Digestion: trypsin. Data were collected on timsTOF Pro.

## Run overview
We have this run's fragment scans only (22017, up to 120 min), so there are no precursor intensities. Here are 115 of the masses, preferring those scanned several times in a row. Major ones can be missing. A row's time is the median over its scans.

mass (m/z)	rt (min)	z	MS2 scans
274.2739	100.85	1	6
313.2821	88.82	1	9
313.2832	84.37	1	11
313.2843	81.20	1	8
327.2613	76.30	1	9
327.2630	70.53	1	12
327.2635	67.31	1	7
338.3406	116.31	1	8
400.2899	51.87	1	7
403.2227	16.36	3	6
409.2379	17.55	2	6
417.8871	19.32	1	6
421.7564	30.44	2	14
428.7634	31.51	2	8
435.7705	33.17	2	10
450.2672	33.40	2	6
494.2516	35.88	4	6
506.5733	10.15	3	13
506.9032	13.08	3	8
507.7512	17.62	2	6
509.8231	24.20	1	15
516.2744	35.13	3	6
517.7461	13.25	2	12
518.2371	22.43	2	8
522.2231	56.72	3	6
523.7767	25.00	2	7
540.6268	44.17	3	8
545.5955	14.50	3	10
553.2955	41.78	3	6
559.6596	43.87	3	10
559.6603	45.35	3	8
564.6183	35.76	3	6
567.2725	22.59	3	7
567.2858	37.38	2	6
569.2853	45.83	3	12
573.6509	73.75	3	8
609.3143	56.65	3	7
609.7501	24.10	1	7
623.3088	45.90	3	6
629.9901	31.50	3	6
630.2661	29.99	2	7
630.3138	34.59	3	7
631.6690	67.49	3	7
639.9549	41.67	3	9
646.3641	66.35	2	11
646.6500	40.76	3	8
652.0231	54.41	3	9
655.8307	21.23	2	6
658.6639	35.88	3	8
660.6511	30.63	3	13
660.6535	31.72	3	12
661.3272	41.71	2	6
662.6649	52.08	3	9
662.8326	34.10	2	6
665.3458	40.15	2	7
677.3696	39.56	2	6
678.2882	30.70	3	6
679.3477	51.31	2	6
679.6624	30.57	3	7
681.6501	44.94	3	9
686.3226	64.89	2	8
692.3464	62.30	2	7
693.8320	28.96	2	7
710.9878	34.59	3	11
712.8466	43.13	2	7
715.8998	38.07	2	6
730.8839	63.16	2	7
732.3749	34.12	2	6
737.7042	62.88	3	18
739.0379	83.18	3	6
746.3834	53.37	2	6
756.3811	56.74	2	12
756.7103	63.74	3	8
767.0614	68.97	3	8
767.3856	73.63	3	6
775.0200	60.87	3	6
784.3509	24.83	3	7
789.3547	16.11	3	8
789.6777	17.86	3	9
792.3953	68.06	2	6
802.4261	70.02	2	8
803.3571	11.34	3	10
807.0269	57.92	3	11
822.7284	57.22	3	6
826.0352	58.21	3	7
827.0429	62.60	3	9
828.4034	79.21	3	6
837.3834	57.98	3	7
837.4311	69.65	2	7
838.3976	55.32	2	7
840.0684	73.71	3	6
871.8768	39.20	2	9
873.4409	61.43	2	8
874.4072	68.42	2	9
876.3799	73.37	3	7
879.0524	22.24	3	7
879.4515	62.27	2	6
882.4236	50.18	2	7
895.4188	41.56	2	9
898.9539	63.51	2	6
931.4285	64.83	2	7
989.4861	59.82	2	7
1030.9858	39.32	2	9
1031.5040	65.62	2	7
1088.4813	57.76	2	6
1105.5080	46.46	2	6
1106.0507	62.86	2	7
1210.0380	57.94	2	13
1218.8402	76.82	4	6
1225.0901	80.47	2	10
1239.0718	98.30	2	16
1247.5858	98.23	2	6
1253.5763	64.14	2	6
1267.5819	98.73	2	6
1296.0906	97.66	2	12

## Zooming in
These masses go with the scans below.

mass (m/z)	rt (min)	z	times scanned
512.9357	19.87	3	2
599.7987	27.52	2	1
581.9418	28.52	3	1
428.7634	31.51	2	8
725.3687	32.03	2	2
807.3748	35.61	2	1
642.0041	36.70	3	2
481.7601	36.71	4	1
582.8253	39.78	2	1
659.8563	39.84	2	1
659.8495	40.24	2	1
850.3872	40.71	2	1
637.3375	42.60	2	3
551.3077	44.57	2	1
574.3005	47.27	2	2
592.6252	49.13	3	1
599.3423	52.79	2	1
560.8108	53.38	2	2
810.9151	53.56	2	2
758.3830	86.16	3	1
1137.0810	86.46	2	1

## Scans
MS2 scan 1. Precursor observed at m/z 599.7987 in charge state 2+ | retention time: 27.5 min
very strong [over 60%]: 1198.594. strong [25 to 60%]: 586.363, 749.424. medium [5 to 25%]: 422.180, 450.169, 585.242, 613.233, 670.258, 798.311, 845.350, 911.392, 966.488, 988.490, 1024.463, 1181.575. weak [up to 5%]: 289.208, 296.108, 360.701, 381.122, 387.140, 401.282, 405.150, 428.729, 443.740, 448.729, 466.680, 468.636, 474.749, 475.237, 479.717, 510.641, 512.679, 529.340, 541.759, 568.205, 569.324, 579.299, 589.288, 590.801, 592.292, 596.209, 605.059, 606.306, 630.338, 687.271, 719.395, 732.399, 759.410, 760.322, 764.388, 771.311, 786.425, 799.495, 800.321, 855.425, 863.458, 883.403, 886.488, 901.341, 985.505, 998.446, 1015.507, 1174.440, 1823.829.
Possible peptides:
- (-17.03)-QSNHYGQIIR: almost certain, 99%
Fragment assignments: precursor (1198.594); y(6) (749.424); y(5) (586.363); b(8) (911.392); b(4) (450.169); b(7) (798.311); b(6) (670.258); b(5) (613.233); b(9) (1024.463); y(7)²⁺ (443.740); y(7) (886.488); a(8) (883.403); y(3) (401.282); b(5)-NH3 (596.209); y(6)-NH3 (732.399); y(4) (529.340)

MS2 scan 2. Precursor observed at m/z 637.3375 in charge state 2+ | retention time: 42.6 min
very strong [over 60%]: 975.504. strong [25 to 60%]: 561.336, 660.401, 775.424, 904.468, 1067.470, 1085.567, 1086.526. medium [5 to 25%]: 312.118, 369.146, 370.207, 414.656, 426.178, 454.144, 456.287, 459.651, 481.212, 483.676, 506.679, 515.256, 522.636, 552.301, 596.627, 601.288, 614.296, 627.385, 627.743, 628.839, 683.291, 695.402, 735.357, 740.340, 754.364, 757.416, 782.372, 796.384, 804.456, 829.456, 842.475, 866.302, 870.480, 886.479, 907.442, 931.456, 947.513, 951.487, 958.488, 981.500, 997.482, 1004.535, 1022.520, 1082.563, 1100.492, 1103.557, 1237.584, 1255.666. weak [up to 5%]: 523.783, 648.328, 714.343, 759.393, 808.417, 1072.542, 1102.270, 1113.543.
Possible peptides:
- GLQAEDVSIVRS: almost certain, 99%
Fragment assignments: y(9) (975.504); y(8) (904.468); y(7) (775.424); y(5) (561.336); y(10)-NH3 (1086.526); y(6) (660.401); y(10) (1103.557); b(4) (370.207); y(7)-H2O (757.416); y(9)-NH3 (958.488); y(4)-H2O (456.287); b(8)-H2O (782.372)

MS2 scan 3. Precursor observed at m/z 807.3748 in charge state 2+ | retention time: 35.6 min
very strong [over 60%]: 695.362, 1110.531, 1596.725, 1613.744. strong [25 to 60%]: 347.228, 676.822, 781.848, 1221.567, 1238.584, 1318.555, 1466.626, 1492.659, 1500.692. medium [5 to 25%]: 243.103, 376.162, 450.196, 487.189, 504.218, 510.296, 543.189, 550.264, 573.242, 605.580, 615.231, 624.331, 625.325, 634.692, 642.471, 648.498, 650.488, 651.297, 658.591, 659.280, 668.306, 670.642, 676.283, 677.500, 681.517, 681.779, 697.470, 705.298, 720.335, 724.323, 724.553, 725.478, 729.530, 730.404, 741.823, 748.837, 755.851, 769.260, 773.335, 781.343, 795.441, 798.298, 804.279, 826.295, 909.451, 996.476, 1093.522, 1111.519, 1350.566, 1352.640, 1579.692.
Possible peptides:
- NFNQNSDVANYTVK: almost certain, 99%
Fragment assignments: precursor (1613.744); y(10) (1110.531); y(6) (695.362); y(12)²⁺ (676.822); y(11) (1238.584); y(3) (347.228); y(11)-NH3 (1221.567); y(8) (909.451); y(5) (624.331); b(4) (504.218); y(12) (1352.640); b(3) (376.162); y(10)-NH3 (1093.522); y(4) (510.296); b(4)-NH3 (487.189); b(6) (705.298); int(ANYT) (450.196); b(12)-H2O (1350.566); y(12)-NH3²⁺ (668.306)

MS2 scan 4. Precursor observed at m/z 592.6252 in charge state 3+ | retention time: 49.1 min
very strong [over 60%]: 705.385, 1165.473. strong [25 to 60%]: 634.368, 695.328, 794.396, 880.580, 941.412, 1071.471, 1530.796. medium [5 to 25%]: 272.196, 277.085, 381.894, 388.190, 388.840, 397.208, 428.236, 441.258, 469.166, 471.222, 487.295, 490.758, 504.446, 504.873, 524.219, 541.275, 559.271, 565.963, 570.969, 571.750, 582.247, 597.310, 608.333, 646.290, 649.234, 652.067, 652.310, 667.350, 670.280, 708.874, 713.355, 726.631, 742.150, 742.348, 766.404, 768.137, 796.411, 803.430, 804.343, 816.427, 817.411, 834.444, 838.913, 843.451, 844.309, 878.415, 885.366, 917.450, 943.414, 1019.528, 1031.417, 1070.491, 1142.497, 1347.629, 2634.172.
Possible peptides:
- SEDHLIVM(+15.99)EPVSQFK via the M+1 peak: almost certain, 99%
Fragment assignments: y(6) (705.385); b(6) (695.328); b(7) (794.396); b(4) (469.166); y(7)-NH3 (817.411); b(5) (582.247); b(9) (1070.491); y(5) (608.333); y(10)²⁺ (597.310); y(7) (834.444); a(7) (766.404); b(8)²⁺ (471.222); y(7)-H2O (816.427)

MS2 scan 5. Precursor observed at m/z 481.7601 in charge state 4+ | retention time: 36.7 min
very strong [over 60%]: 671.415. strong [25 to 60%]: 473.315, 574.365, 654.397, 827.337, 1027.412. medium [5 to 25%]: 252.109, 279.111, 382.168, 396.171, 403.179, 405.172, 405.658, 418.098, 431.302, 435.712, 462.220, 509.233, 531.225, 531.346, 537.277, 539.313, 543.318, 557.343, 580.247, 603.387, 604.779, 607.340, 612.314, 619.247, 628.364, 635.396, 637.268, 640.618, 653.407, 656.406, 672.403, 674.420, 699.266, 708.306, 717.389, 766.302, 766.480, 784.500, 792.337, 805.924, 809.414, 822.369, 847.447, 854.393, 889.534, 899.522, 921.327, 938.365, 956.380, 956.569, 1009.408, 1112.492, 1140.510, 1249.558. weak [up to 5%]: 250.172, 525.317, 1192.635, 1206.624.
Possible peptides:
- LAEGAHNQFGDLPTVARK: highly likely, 90%
Fragment assignments: y(6) (671.415); y(4) (473.315); y(5) (574.365); y(6)-NH3 (654.397); b(11) (1140.510); y(6)-H2O (653.407); y(10)-H2O²⁺ (543.318); y(5)-NH3 (557.343); y(8) (899.522); y(7) (784.500); y(9) (956.569); y(11)-H2O²⁺ (607.340); y(7)-H2O (766.480); y(15)²⁺ (805.924)

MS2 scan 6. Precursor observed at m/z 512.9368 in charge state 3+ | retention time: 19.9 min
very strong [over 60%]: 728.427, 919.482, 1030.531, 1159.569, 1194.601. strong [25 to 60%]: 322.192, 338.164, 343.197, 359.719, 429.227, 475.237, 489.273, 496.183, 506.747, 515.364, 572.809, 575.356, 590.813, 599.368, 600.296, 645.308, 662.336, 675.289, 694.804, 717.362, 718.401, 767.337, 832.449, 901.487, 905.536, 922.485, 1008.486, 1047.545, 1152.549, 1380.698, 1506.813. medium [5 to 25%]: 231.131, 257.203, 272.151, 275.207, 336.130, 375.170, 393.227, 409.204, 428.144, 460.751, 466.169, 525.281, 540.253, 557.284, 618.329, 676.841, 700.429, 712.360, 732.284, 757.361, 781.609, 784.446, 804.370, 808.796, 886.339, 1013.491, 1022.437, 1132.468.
Possible peptides:
- ITQFQSNSGADLKK: almost certain, 99%
Fragment assignments: y(11) (1194.601); y(9) (919.482); y(7) (718.401); y(8) (832.449); y(10) (1047.545); b(3) (343.197); y(13)²⁺ (712.360); b(5) (618.329); y(2) (275.207)

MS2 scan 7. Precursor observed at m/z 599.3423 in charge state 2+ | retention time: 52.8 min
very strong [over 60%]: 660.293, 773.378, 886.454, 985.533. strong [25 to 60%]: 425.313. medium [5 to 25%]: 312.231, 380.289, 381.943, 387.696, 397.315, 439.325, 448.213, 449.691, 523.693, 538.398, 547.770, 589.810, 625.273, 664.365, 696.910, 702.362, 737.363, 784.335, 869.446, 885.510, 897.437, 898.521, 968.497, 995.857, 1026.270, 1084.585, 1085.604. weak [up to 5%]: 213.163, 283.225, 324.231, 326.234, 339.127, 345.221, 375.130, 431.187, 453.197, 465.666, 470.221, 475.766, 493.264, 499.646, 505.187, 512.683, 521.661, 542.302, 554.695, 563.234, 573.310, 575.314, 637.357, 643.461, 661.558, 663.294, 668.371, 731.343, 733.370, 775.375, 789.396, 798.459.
Possible peptides:
- IVVILPDSGER: almost certain, 99%
Fragment assignments: y(6) (660.293); y(9) (985.533); y(7) (773.378); y(8) (886.454); b(4) (425.313); y(4) (448.213); b(3) (312.231); b(5) (538.398); y(10) (1084.585); a(4) (397.315); y(9)-NH3 (968.497); y(8)-NH3 (869.446); y(4)-NH3 (431.187); y(5) (563.234); b(2) (213.163); y(9)²⁺ (493.264)

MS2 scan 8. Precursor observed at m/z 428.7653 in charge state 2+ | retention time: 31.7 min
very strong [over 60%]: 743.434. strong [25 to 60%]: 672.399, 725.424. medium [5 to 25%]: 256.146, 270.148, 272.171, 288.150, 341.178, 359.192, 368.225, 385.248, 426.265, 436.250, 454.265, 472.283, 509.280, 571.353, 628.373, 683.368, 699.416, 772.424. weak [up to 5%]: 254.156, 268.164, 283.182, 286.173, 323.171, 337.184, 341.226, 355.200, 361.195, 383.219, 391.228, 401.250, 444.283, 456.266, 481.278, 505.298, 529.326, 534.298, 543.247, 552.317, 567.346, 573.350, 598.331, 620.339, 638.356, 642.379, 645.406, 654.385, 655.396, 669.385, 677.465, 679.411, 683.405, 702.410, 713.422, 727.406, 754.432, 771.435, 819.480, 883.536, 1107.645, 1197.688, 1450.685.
Possible peptides:
- LATVVTPR: almost certain, 99%
Fragment assignments: y(7) (743.434); y(6) (672.399); y(7)-H2O (725.424); y(4) (472.283); y(5) (571.353); b(4) (385.248); y(4)-H2O (454.265); y(2) (272.171); y(3)-H2O (355.200); b(3)-H2O (268.164); b(3) (286.173); y(6)-H2O (654.385); b(6)-H2O (567.346)

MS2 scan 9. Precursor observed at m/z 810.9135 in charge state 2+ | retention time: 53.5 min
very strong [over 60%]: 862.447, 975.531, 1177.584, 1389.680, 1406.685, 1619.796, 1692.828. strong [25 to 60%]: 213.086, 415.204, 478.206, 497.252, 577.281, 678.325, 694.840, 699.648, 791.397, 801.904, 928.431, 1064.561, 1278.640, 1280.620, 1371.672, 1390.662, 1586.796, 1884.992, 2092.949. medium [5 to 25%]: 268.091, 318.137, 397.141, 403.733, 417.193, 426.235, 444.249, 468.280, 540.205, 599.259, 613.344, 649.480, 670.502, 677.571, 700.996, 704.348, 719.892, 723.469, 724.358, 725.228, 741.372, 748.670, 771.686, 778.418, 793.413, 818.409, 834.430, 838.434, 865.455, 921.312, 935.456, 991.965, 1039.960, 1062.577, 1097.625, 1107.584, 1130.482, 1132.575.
Possible peptides:
- TIQTDSLAITVDDTK: almost certain, 99%
Fragment assignments: y(11) (1177.584); y(13) (1406.685); y(9) (975.531); y(8) (862.447); y(13)-NH3 (1389.680); y(12) (1278.640); y(13)-H2O²⁺ (694.840); y(6) (678.325); y(5) (577.281); precursor-H2O²⁺ (801.904); y(4) (478.206); y(7) (791.397); b(4) (444.249); y(10) (1062.577); b(7)-H2O (741.372); int(TDSL) (417.193); b(4)-H2O (426.235)

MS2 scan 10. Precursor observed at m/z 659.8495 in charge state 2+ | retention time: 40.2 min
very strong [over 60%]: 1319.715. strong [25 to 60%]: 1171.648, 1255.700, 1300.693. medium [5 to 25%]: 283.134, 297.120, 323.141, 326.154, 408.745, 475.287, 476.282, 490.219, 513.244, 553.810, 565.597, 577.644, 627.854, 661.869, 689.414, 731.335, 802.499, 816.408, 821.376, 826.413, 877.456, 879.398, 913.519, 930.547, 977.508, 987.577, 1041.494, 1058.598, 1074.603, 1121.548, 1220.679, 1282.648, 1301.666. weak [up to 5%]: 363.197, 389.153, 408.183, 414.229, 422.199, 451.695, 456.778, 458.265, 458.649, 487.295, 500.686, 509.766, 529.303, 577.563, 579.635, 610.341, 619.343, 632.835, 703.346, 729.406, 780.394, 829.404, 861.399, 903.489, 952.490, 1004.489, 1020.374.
Possible peptides:
- M(+15.99)PSGQLTINTLK: almost certain, 99%
Fragment assignments: y(11) (1171.648); precursor-CH4SO²⁺ (627.854); y(6) (689.414); y(7) (802.499); b(10)-H2O (1041.494); y(9) (987.577); y(10) (1074.603); y(8) (930.547); b(8)-H2O (826.413); y(8)-NH3 (913.519); y(4) (475.287); b(7) (731.335); y(10)-NH3²⁺ (529.303); y(8)-H2O²⁺ (456.778); b(4) (389.153); y(4)-NH3 (458.265)

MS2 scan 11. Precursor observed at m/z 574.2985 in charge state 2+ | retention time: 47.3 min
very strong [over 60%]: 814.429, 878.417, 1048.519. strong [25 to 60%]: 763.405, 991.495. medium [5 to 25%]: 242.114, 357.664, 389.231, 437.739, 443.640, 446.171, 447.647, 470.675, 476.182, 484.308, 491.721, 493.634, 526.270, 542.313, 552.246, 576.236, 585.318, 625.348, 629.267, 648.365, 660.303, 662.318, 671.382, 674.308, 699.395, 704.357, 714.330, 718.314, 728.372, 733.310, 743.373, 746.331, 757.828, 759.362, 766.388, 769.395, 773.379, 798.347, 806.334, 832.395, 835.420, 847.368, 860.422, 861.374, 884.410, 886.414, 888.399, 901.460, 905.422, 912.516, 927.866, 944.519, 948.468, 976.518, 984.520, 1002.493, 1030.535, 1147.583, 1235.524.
Possible peptides:
- VGIDM(+15.99)NLLEK: highly likely, 85%
Fragment assignments: y(7) (878.417); y(9) (1048.519); y(8) (991.495); precursor (1147.583); y(6)-CH4SO (699.395); y(9)-CH4SO (984.520); y(3) (389.231); y(4)-H2O (484.308); b(7) (759.362)

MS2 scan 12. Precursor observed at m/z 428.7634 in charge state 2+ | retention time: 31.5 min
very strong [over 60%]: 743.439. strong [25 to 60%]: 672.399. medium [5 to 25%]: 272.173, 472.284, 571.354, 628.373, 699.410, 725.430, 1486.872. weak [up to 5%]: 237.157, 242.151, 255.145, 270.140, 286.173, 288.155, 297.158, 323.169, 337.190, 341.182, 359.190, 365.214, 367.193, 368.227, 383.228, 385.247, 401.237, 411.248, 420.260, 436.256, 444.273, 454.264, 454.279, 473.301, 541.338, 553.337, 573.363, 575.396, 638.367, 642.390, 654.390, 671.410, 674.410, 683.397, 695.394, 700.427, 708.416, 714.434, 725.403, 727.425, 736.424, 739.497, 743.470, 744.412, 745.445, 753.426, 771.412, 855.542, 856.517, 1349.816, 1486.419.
Same precursor as scan 8 and at about the same time. Shared peaks include scan 8's b(3), b(4), y(2), y(4), y(5), y(6) and y(7).
Possible peptides:
- LATVVTPR: almost certain, 99%
Fragment assignments: y(7) (743.439); y(6) (672.399); y(7)-H2O (725.430); y(4) (472.284); y(5) (571.354); y(2) (272.173); y(2)-NH3 (255.145); y(6)-H2O (654.390); int(TVVT) (401.237); precursor-NH3²⁺ (420.260); y(5)-H2O (553.337); b(3) (286.173); precursor (856.517); y(4)-H2O (454.279); b(4) (385.247)

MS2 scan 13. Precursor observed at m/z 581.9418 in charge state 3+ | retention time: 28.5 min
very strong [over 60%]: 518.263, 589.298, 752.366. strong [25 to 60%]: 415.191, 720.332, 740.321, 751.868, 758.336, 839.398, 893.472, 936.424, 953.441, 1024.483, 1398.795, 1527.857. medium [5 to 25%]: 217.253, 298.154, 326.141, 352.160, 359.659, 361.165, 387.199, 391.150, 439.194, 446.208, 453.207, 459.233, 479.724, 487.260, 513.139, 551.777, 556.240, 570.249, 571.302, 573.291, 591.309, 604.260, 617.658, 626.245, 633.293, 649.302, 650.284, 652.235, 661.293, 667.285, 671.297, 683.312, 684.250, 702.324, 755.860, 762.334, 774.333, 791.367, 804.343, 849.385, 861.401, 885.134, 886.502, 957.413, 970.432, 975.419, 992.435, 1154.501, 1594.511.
Possible peptides:
- SFAGSQAAANSYAASNAR: highly likely, 90%
Fragment assignments: y(7) (752.366); y(6) (589.298); y(5) (518.263); y(8) (839.398); y(9)-NH3 (936.424); y(9) (953.441); y(10) (1024.483); b(8) (720.332); b(11) (992.435); b(9) (791.367); y(6)-H2O (571.302); b(11)-NH3 (975.419); b(9)-NH3 (774.333); b(7) (649.302); b(8)-H2O (702.324)

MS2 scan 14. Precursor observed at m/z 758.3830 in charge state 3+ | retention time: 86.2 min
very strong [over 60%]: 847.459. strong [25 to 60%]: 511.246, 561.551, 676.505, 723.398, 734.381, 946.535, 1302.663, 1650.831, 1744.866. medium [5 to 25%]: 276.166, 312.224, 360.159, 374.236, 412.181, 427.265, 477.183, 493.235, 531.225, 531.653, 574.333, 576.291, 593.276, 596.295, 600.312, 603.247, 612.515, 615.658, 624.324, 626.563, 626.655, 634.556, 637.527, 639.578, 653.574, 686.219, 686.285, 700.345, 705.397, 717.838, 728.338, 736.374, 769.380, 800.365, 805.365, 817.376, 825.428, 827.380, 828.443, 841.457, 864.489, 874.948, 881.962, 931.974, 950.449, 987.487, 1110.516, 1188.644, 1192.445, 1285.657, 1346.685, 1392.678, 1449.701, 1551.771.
Possible peptides:
- (-17.03)-QATGAVLVTM(+15.99)GGNQVLC(+57.02)TVVGAK: almost certain, 99%
Fragment assignments: y(8) (847.459); b(6) (511.246); y(7) (734.381); y(17)-H2O (1744.866); y(9) (946.535); y(13) (1302.663); b(8) (723.398); y(16)²⁺ (825.428); y(17)²⁺ (881.962); b(5) (412.181); b(6)-H2O (493.235); b(7) (624.324); y(14) (1449.701); y(11) (1188.644); y(13)-NH3 (1285.657); b(8)-H2O (705.397); y(4) (374.236); int(VLV) (312.224)

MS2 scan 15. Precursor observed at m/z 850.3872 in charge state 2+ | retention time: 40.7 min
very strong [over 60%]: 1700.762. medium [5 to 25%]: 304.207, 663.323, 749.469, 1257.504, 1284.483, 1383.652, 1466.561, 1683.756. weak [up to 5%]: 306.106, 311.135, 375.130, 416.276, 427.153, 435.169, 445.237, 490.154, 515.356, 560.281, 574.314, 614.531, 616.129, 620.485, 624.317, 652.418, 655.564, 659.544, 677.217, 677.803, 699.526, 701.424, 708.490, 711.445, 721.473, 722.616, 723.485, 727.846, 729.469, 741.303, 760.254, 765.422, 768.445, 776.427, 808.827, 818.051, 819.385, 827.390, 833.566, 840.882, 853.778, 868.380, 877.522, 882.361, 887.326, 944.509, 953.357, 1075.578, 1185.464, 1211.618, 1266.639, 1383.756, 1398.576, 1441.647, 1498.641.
Possible peptides:
- YN(-17.03)GGDADM(+15.99)QPHVLVGK: less likely, 35%
Fragment assignments: y(7) (749.469); b(12) (1284.483); y(12)²⁺ (663.323); y(5) (515.356); y(8) (877.522); b(5) (490.154); y(6) (652.418); b(4) (375.130)

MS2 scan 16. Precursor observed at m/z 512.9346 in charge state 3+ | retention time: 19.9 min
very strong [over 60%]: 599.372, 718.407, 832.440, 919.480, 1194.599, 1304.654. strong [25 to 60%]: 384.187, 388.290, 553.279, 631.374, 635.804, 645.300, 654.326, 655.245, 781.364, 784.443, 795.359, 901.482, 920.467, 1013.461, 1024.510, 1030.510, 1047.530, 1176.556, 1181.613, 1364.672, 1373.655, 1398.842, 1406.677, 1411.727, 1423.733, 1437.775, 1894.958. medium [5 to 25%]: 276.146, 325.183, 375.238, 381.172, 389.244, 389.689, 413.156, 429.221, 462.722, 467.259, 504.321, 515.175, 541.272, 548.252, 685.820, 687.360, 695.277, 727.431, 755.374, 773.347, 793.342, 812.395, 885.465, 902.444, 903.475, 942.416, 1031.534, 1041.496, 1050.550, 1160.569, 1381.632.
The same precursor as scan 6 and at about the same time. The peaks in common include scan 6's y(7), y(8), y(9), y(10) and y(11).
Possible peptides:
- ITQFQSNSGADLKK: almost certain, 99%
Fragment assignments: y(9) (919.480); y(12)-H2O (1304.654); y(11) (1194.599); y(8) (832.440); y(7) (718.407); y(10) (1047.530); y(10)-NH3 (1030.510); y(6) (631.374); y(3) (388.290); y(13) (1423.733); y(13)-NH3 (1406.677); y(9)-H2O (901.482); b(13)-NH3 (1373.655); b(3)-H2O (325.183); y(9)-NH3 (902.444)

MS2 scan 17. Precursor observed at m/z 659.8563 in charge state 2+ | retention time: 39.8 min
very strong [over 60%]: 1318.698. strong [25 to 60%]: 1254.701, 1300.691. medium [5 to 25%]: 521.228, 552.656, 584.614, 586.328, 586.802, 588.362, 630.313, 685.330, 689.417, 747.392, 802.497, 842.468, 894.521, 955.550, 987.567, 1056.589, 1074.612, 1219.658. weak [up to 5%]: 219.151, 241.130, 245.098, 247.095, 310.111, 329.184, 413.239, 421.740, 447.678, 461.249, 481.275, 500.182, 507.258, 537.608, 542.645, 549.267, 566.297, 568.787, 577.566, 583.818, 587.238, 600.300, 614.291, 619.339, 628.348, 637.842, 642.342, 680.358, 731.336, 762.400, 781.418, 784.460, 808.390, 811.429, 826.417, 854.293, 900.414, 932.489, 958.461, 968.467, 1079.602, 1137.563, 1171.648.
Same precursor as scan 10 and at about the same time. The peaks in common include that scan's b(7), y(6), y(7), y(9), y(10) and y(11).
Possible peptides:
- M(+15.99)PSGQLTINTLK: almost certain, 99%
Fragment assignments: precursor (1318.698); y(7) (802.497); y(9) (987.567); y(10) (1074.612); y(5) (588.362); y(6) (689.417); y(10)-H2O (1056.589); y(11)²⁺ (586.328); y(11) (1171.648); b(9) (958.461); b(8)-H2O (826.417); b(5)-NH3 (500.182); b(7) (731.336); b(2) (245.098)

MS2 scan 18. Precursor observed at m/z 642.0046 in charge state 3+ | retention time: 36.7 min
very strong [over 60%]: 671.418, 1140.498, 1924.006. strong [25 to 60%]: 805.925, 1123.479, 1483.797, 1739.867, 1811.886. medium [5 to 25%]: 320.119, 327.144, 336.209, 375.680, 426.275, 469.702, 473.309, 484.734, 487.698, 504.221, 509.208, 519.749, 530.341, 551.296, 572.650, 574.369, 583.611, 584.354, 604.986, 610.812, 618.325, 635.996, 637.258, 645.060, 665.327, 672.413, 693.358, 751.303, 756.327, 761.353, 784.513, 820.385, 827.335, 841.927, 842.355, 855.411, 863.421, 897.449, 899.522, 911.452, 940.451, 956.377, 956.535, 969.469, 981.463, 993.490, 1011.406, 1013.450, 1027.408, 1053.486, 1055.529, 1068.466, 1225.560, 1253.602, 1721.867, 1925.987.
Same neutral mass as scan 5, in a different charge state and at about the same time. The peaks in common include that scan's b(11), y(5), y(6), y(7), y(8) and y(15)²⁺.
Possible peptides:
- LAEGAHNQFGDLPTVARK: highly likely, 90%
Fragment assignments: y(6) (671.418); precursor (1924.006); b(11) (1140.498); y(16) (1739.867); y(15)²⁺ (805.925); b(11)-NH3 (1123.479); b(12) (1253.602); y(9) (956.535); y(16)-H2O (1721.867); y(17)-NH3²⁺ (897.449); y(5) (574.369); y(7) (784.513); y(8) (899.522); precursor-H2O³⁺ (635.996); b(9)²⁺ (484.734); y(6)²⁺ (336.209)

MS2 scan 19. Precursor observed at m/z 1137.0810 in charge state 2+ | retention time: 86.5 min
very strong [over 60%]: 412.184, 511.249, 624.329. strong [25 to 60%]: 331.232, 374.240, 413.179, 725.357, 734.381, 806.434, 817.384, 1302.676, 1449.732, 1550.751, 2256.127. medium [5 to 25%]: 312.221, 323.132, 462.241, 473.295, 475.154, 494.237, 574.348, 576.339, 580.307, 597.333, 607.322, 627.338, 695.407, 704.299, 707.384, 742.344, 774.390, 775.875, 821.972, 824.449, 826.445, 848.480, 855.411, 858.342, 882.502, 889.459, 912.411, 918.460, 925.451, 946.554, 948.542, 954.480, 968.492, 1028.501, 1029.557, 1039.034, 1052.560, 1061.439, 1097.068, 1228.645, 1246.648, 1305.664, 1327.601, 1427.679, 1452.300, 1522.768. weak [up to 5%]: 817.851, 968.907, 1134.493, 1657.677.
Same neutral mass as scan 14, at another charge and at about the same time. The peaks in common include that scan's b(5), b(6), b(7), y(4), y(7), y(9), y(13) and y(14).
Possible peptides:
- (-17.03)-QATGAVLVTM(+15.99)GGNQVLC(+57.02)TVVGAK: almost certain, 99%
Fragment assignments: b(6) (511.249); b(7) (624.329); b(5) (412.184); y(15) (1550.751); y(7) (734.381); y(13) (1302.676); b(9)-H2O (806.434); y(14) (1449.732); y(14)²⁺ (725.357); y(4) (374.240); b(14) (1327.601); y(12)-NH3 (1228.645); y(6) (574.348); b(11) (1028.501); y(15)²⁺ (775.875); b(4)-H2O (323.132); y(9) (946.554); b(16)-NH3 (1522.768); b(9) (824.449)

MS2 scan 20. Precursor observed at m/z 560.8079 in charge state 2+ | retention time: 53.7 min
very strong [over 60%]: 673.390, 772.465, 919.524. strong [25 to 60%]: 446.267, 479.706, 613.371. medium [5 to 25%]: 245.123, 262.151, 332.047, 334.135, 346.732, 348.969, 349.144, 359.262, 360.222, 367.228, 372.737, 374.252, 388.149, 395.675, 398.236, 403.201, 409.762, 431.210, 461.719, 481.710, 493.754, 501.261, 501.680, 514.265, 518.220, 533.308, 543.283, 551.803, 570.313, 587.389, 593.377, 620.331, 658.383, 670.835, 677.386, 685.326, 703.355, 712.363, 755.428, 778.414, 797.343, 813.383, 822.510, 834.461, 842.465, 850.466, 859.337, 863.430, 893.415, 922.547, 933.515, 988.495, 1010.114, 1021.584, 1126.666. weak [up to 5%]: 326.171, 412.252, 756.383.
Possible peptides:
- SNFVLNAISR: almost certain, 99%
Fragment assignments: y(8) (919.524); y(6) (673.390); y(7) (772.465); y(4) (446.267); y(7)-NH3 (755.428); y(2) (262.151); y(2)-NH3 (245.123); b(5)-H2O (543.283); int(VLNA) (398.236); b(3) (349.144); precursor-H2O²⁺ (551.803); int(FVL) (360.222); int(LNAI) (412.252)

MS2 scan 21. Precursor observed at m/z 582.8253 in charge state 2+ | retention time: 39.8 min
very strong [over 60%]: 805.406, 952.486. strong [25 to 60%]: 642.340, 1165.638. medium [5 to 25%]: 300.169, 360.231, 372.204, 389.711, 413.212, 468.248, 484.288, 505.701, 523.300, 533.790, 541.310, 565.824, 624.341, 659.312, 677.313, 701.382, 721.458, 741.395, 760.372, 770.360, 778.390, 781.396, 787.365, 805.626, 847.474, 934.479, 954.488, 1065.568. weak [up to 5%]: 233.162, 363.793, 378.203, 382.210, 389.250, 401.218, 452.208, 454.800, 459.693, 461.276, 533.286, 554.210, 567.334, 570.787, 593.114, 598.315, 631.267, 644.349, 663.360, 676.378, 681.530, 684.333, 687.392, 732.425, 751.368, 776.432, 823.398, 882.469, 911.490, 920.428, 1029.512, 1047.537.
Possible peptides:
- VLFYTGLSHK: almost certain, 98%
Fragment assignments: y(8) (952.486); y(7) (805.406); y(5) (541.310); b(5) (624.341); y(9) (1065.568); y(8)-H2O (934.479); y(4) (484.288); b(4) (523.300); b(3) (360.231); b(6)-H2O (663.360); b(7)-H2O (776.432); y(9)²⁺ (533.286)

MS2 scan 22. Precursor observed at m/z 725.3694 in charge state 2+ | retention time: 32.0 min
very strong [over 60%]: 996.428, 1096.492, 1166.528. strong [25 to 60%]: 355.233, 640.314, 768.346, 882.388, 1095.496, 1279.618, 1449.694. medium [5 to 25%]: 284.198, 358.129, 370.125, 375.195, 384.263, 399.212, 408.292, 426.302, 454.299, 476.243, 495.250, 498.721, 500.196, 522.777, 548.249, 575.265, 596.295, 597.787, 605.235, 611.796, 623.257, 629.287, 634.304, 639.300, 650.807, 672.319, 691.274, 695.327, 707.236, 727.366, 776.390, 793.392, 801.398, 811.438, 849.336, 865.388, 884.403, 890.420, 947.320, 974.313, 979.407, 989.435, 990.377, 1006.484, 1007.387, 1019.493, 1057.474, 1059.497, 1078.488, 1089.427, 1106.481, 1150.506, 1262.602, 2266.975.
Possible peptides:
- AVLAVNNEYTNNK: almost certain, 99%
Fragment assignments: y(8) (996.428); y(10) (1166.528); y(11)²⁺ (640.314); y(7) (882.388); y(9) (1095.496); b(4) (355.233); y(11) (1279.618); y(6) (768.346); b(5) (454.299); y(11)-NH3 (1262.602); y(4) (476.243); y(8)-NH3 (979.407); y(9)-NH3 (1078.488); y(5) (639.300); b(3) (284.198); y(3) (375.195); a(5) (426.302); y(10)-NH3²⁺ (575.265); y(8)²⁺ (498.721); y(9)²⁺ (548.249)

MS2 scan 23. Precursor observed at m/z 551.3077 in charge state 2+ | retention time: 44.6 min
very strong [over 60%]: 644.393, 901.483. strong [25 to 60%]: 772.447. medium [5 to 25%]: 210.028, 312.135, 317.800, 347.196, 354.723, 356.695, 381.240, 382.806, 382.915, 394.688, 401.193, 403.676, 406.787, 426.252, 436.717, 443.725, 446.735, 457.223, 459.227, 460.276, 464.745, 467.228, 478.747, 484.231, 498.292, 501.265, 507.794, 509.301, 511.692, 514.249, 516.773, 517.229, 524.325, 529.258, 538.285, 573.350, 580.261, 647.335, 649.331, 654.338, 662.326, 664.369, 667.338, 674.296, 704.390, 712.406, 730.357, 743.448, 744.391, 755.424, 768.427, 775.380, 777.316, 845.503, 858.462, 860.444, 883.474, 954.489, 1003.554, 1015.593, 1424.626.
Possible peptides:
- SLEQAIIEAK: almost certain, 99%
Fragment assignments: y(8) (901.483); y(6) (644.393); y(7) (772.447); b(7) (755.424); y(5) (573.350); y(3) (347.196); b(5) (529.258); y(4) (460.276); y(8)-H2O (883.474); y(9)²⁺ (507.794); a(5) (501.265)

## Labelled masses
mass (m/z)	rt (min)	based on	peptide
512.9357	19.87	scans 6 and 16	ITQFQSNSGADLKK
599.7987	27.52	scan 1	(-17.03)-QSNHYGQIIR
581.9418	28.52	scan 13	SFAGSQAAANSYAASNAR
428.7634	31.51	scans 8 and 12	LATVVTPR
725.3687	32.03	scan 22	AVLAVNNEYTNNK
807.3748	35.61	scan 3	NFNQNSDVANYTVK
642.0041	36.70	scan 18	LAEGAHNQFGDLPTVARK
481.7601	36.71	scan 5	LAEGAHNQFGDLPTVARK
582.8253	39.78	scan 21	VLFYTGLSHK
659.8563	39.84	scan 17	M(+15.99)PSGQLTINTLK
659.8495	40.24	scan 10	M(+15.99)PSGQLTINTLK
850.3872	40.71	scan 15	YN(-17.03)GGDADM(+15.99)QPHVLVGK (only a guess)
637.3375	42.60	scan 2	GLQAEDVSIVRS
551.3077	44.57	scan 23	SLEQAIIEAK
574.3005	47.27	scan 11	VGIDM(+15.99)NLLEK
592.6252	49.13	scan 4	SEDHLIVM(+15.99)EPVSQFK via the M+1 peak
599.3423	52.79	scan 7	IVVILPDSGER
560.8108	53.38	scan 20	SNFVLNAISR
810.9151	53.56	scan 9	TIQTDSLAITVDDTK
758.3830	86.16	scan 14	(-17.03)-QATGAVLVTM(+15.99)GGNQVLC(+57.02)TVVGAK
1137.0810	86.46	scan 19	(-17.03)-QATGAVLVTM(+15.99)GGNQVLC(+57.02)TVVGAK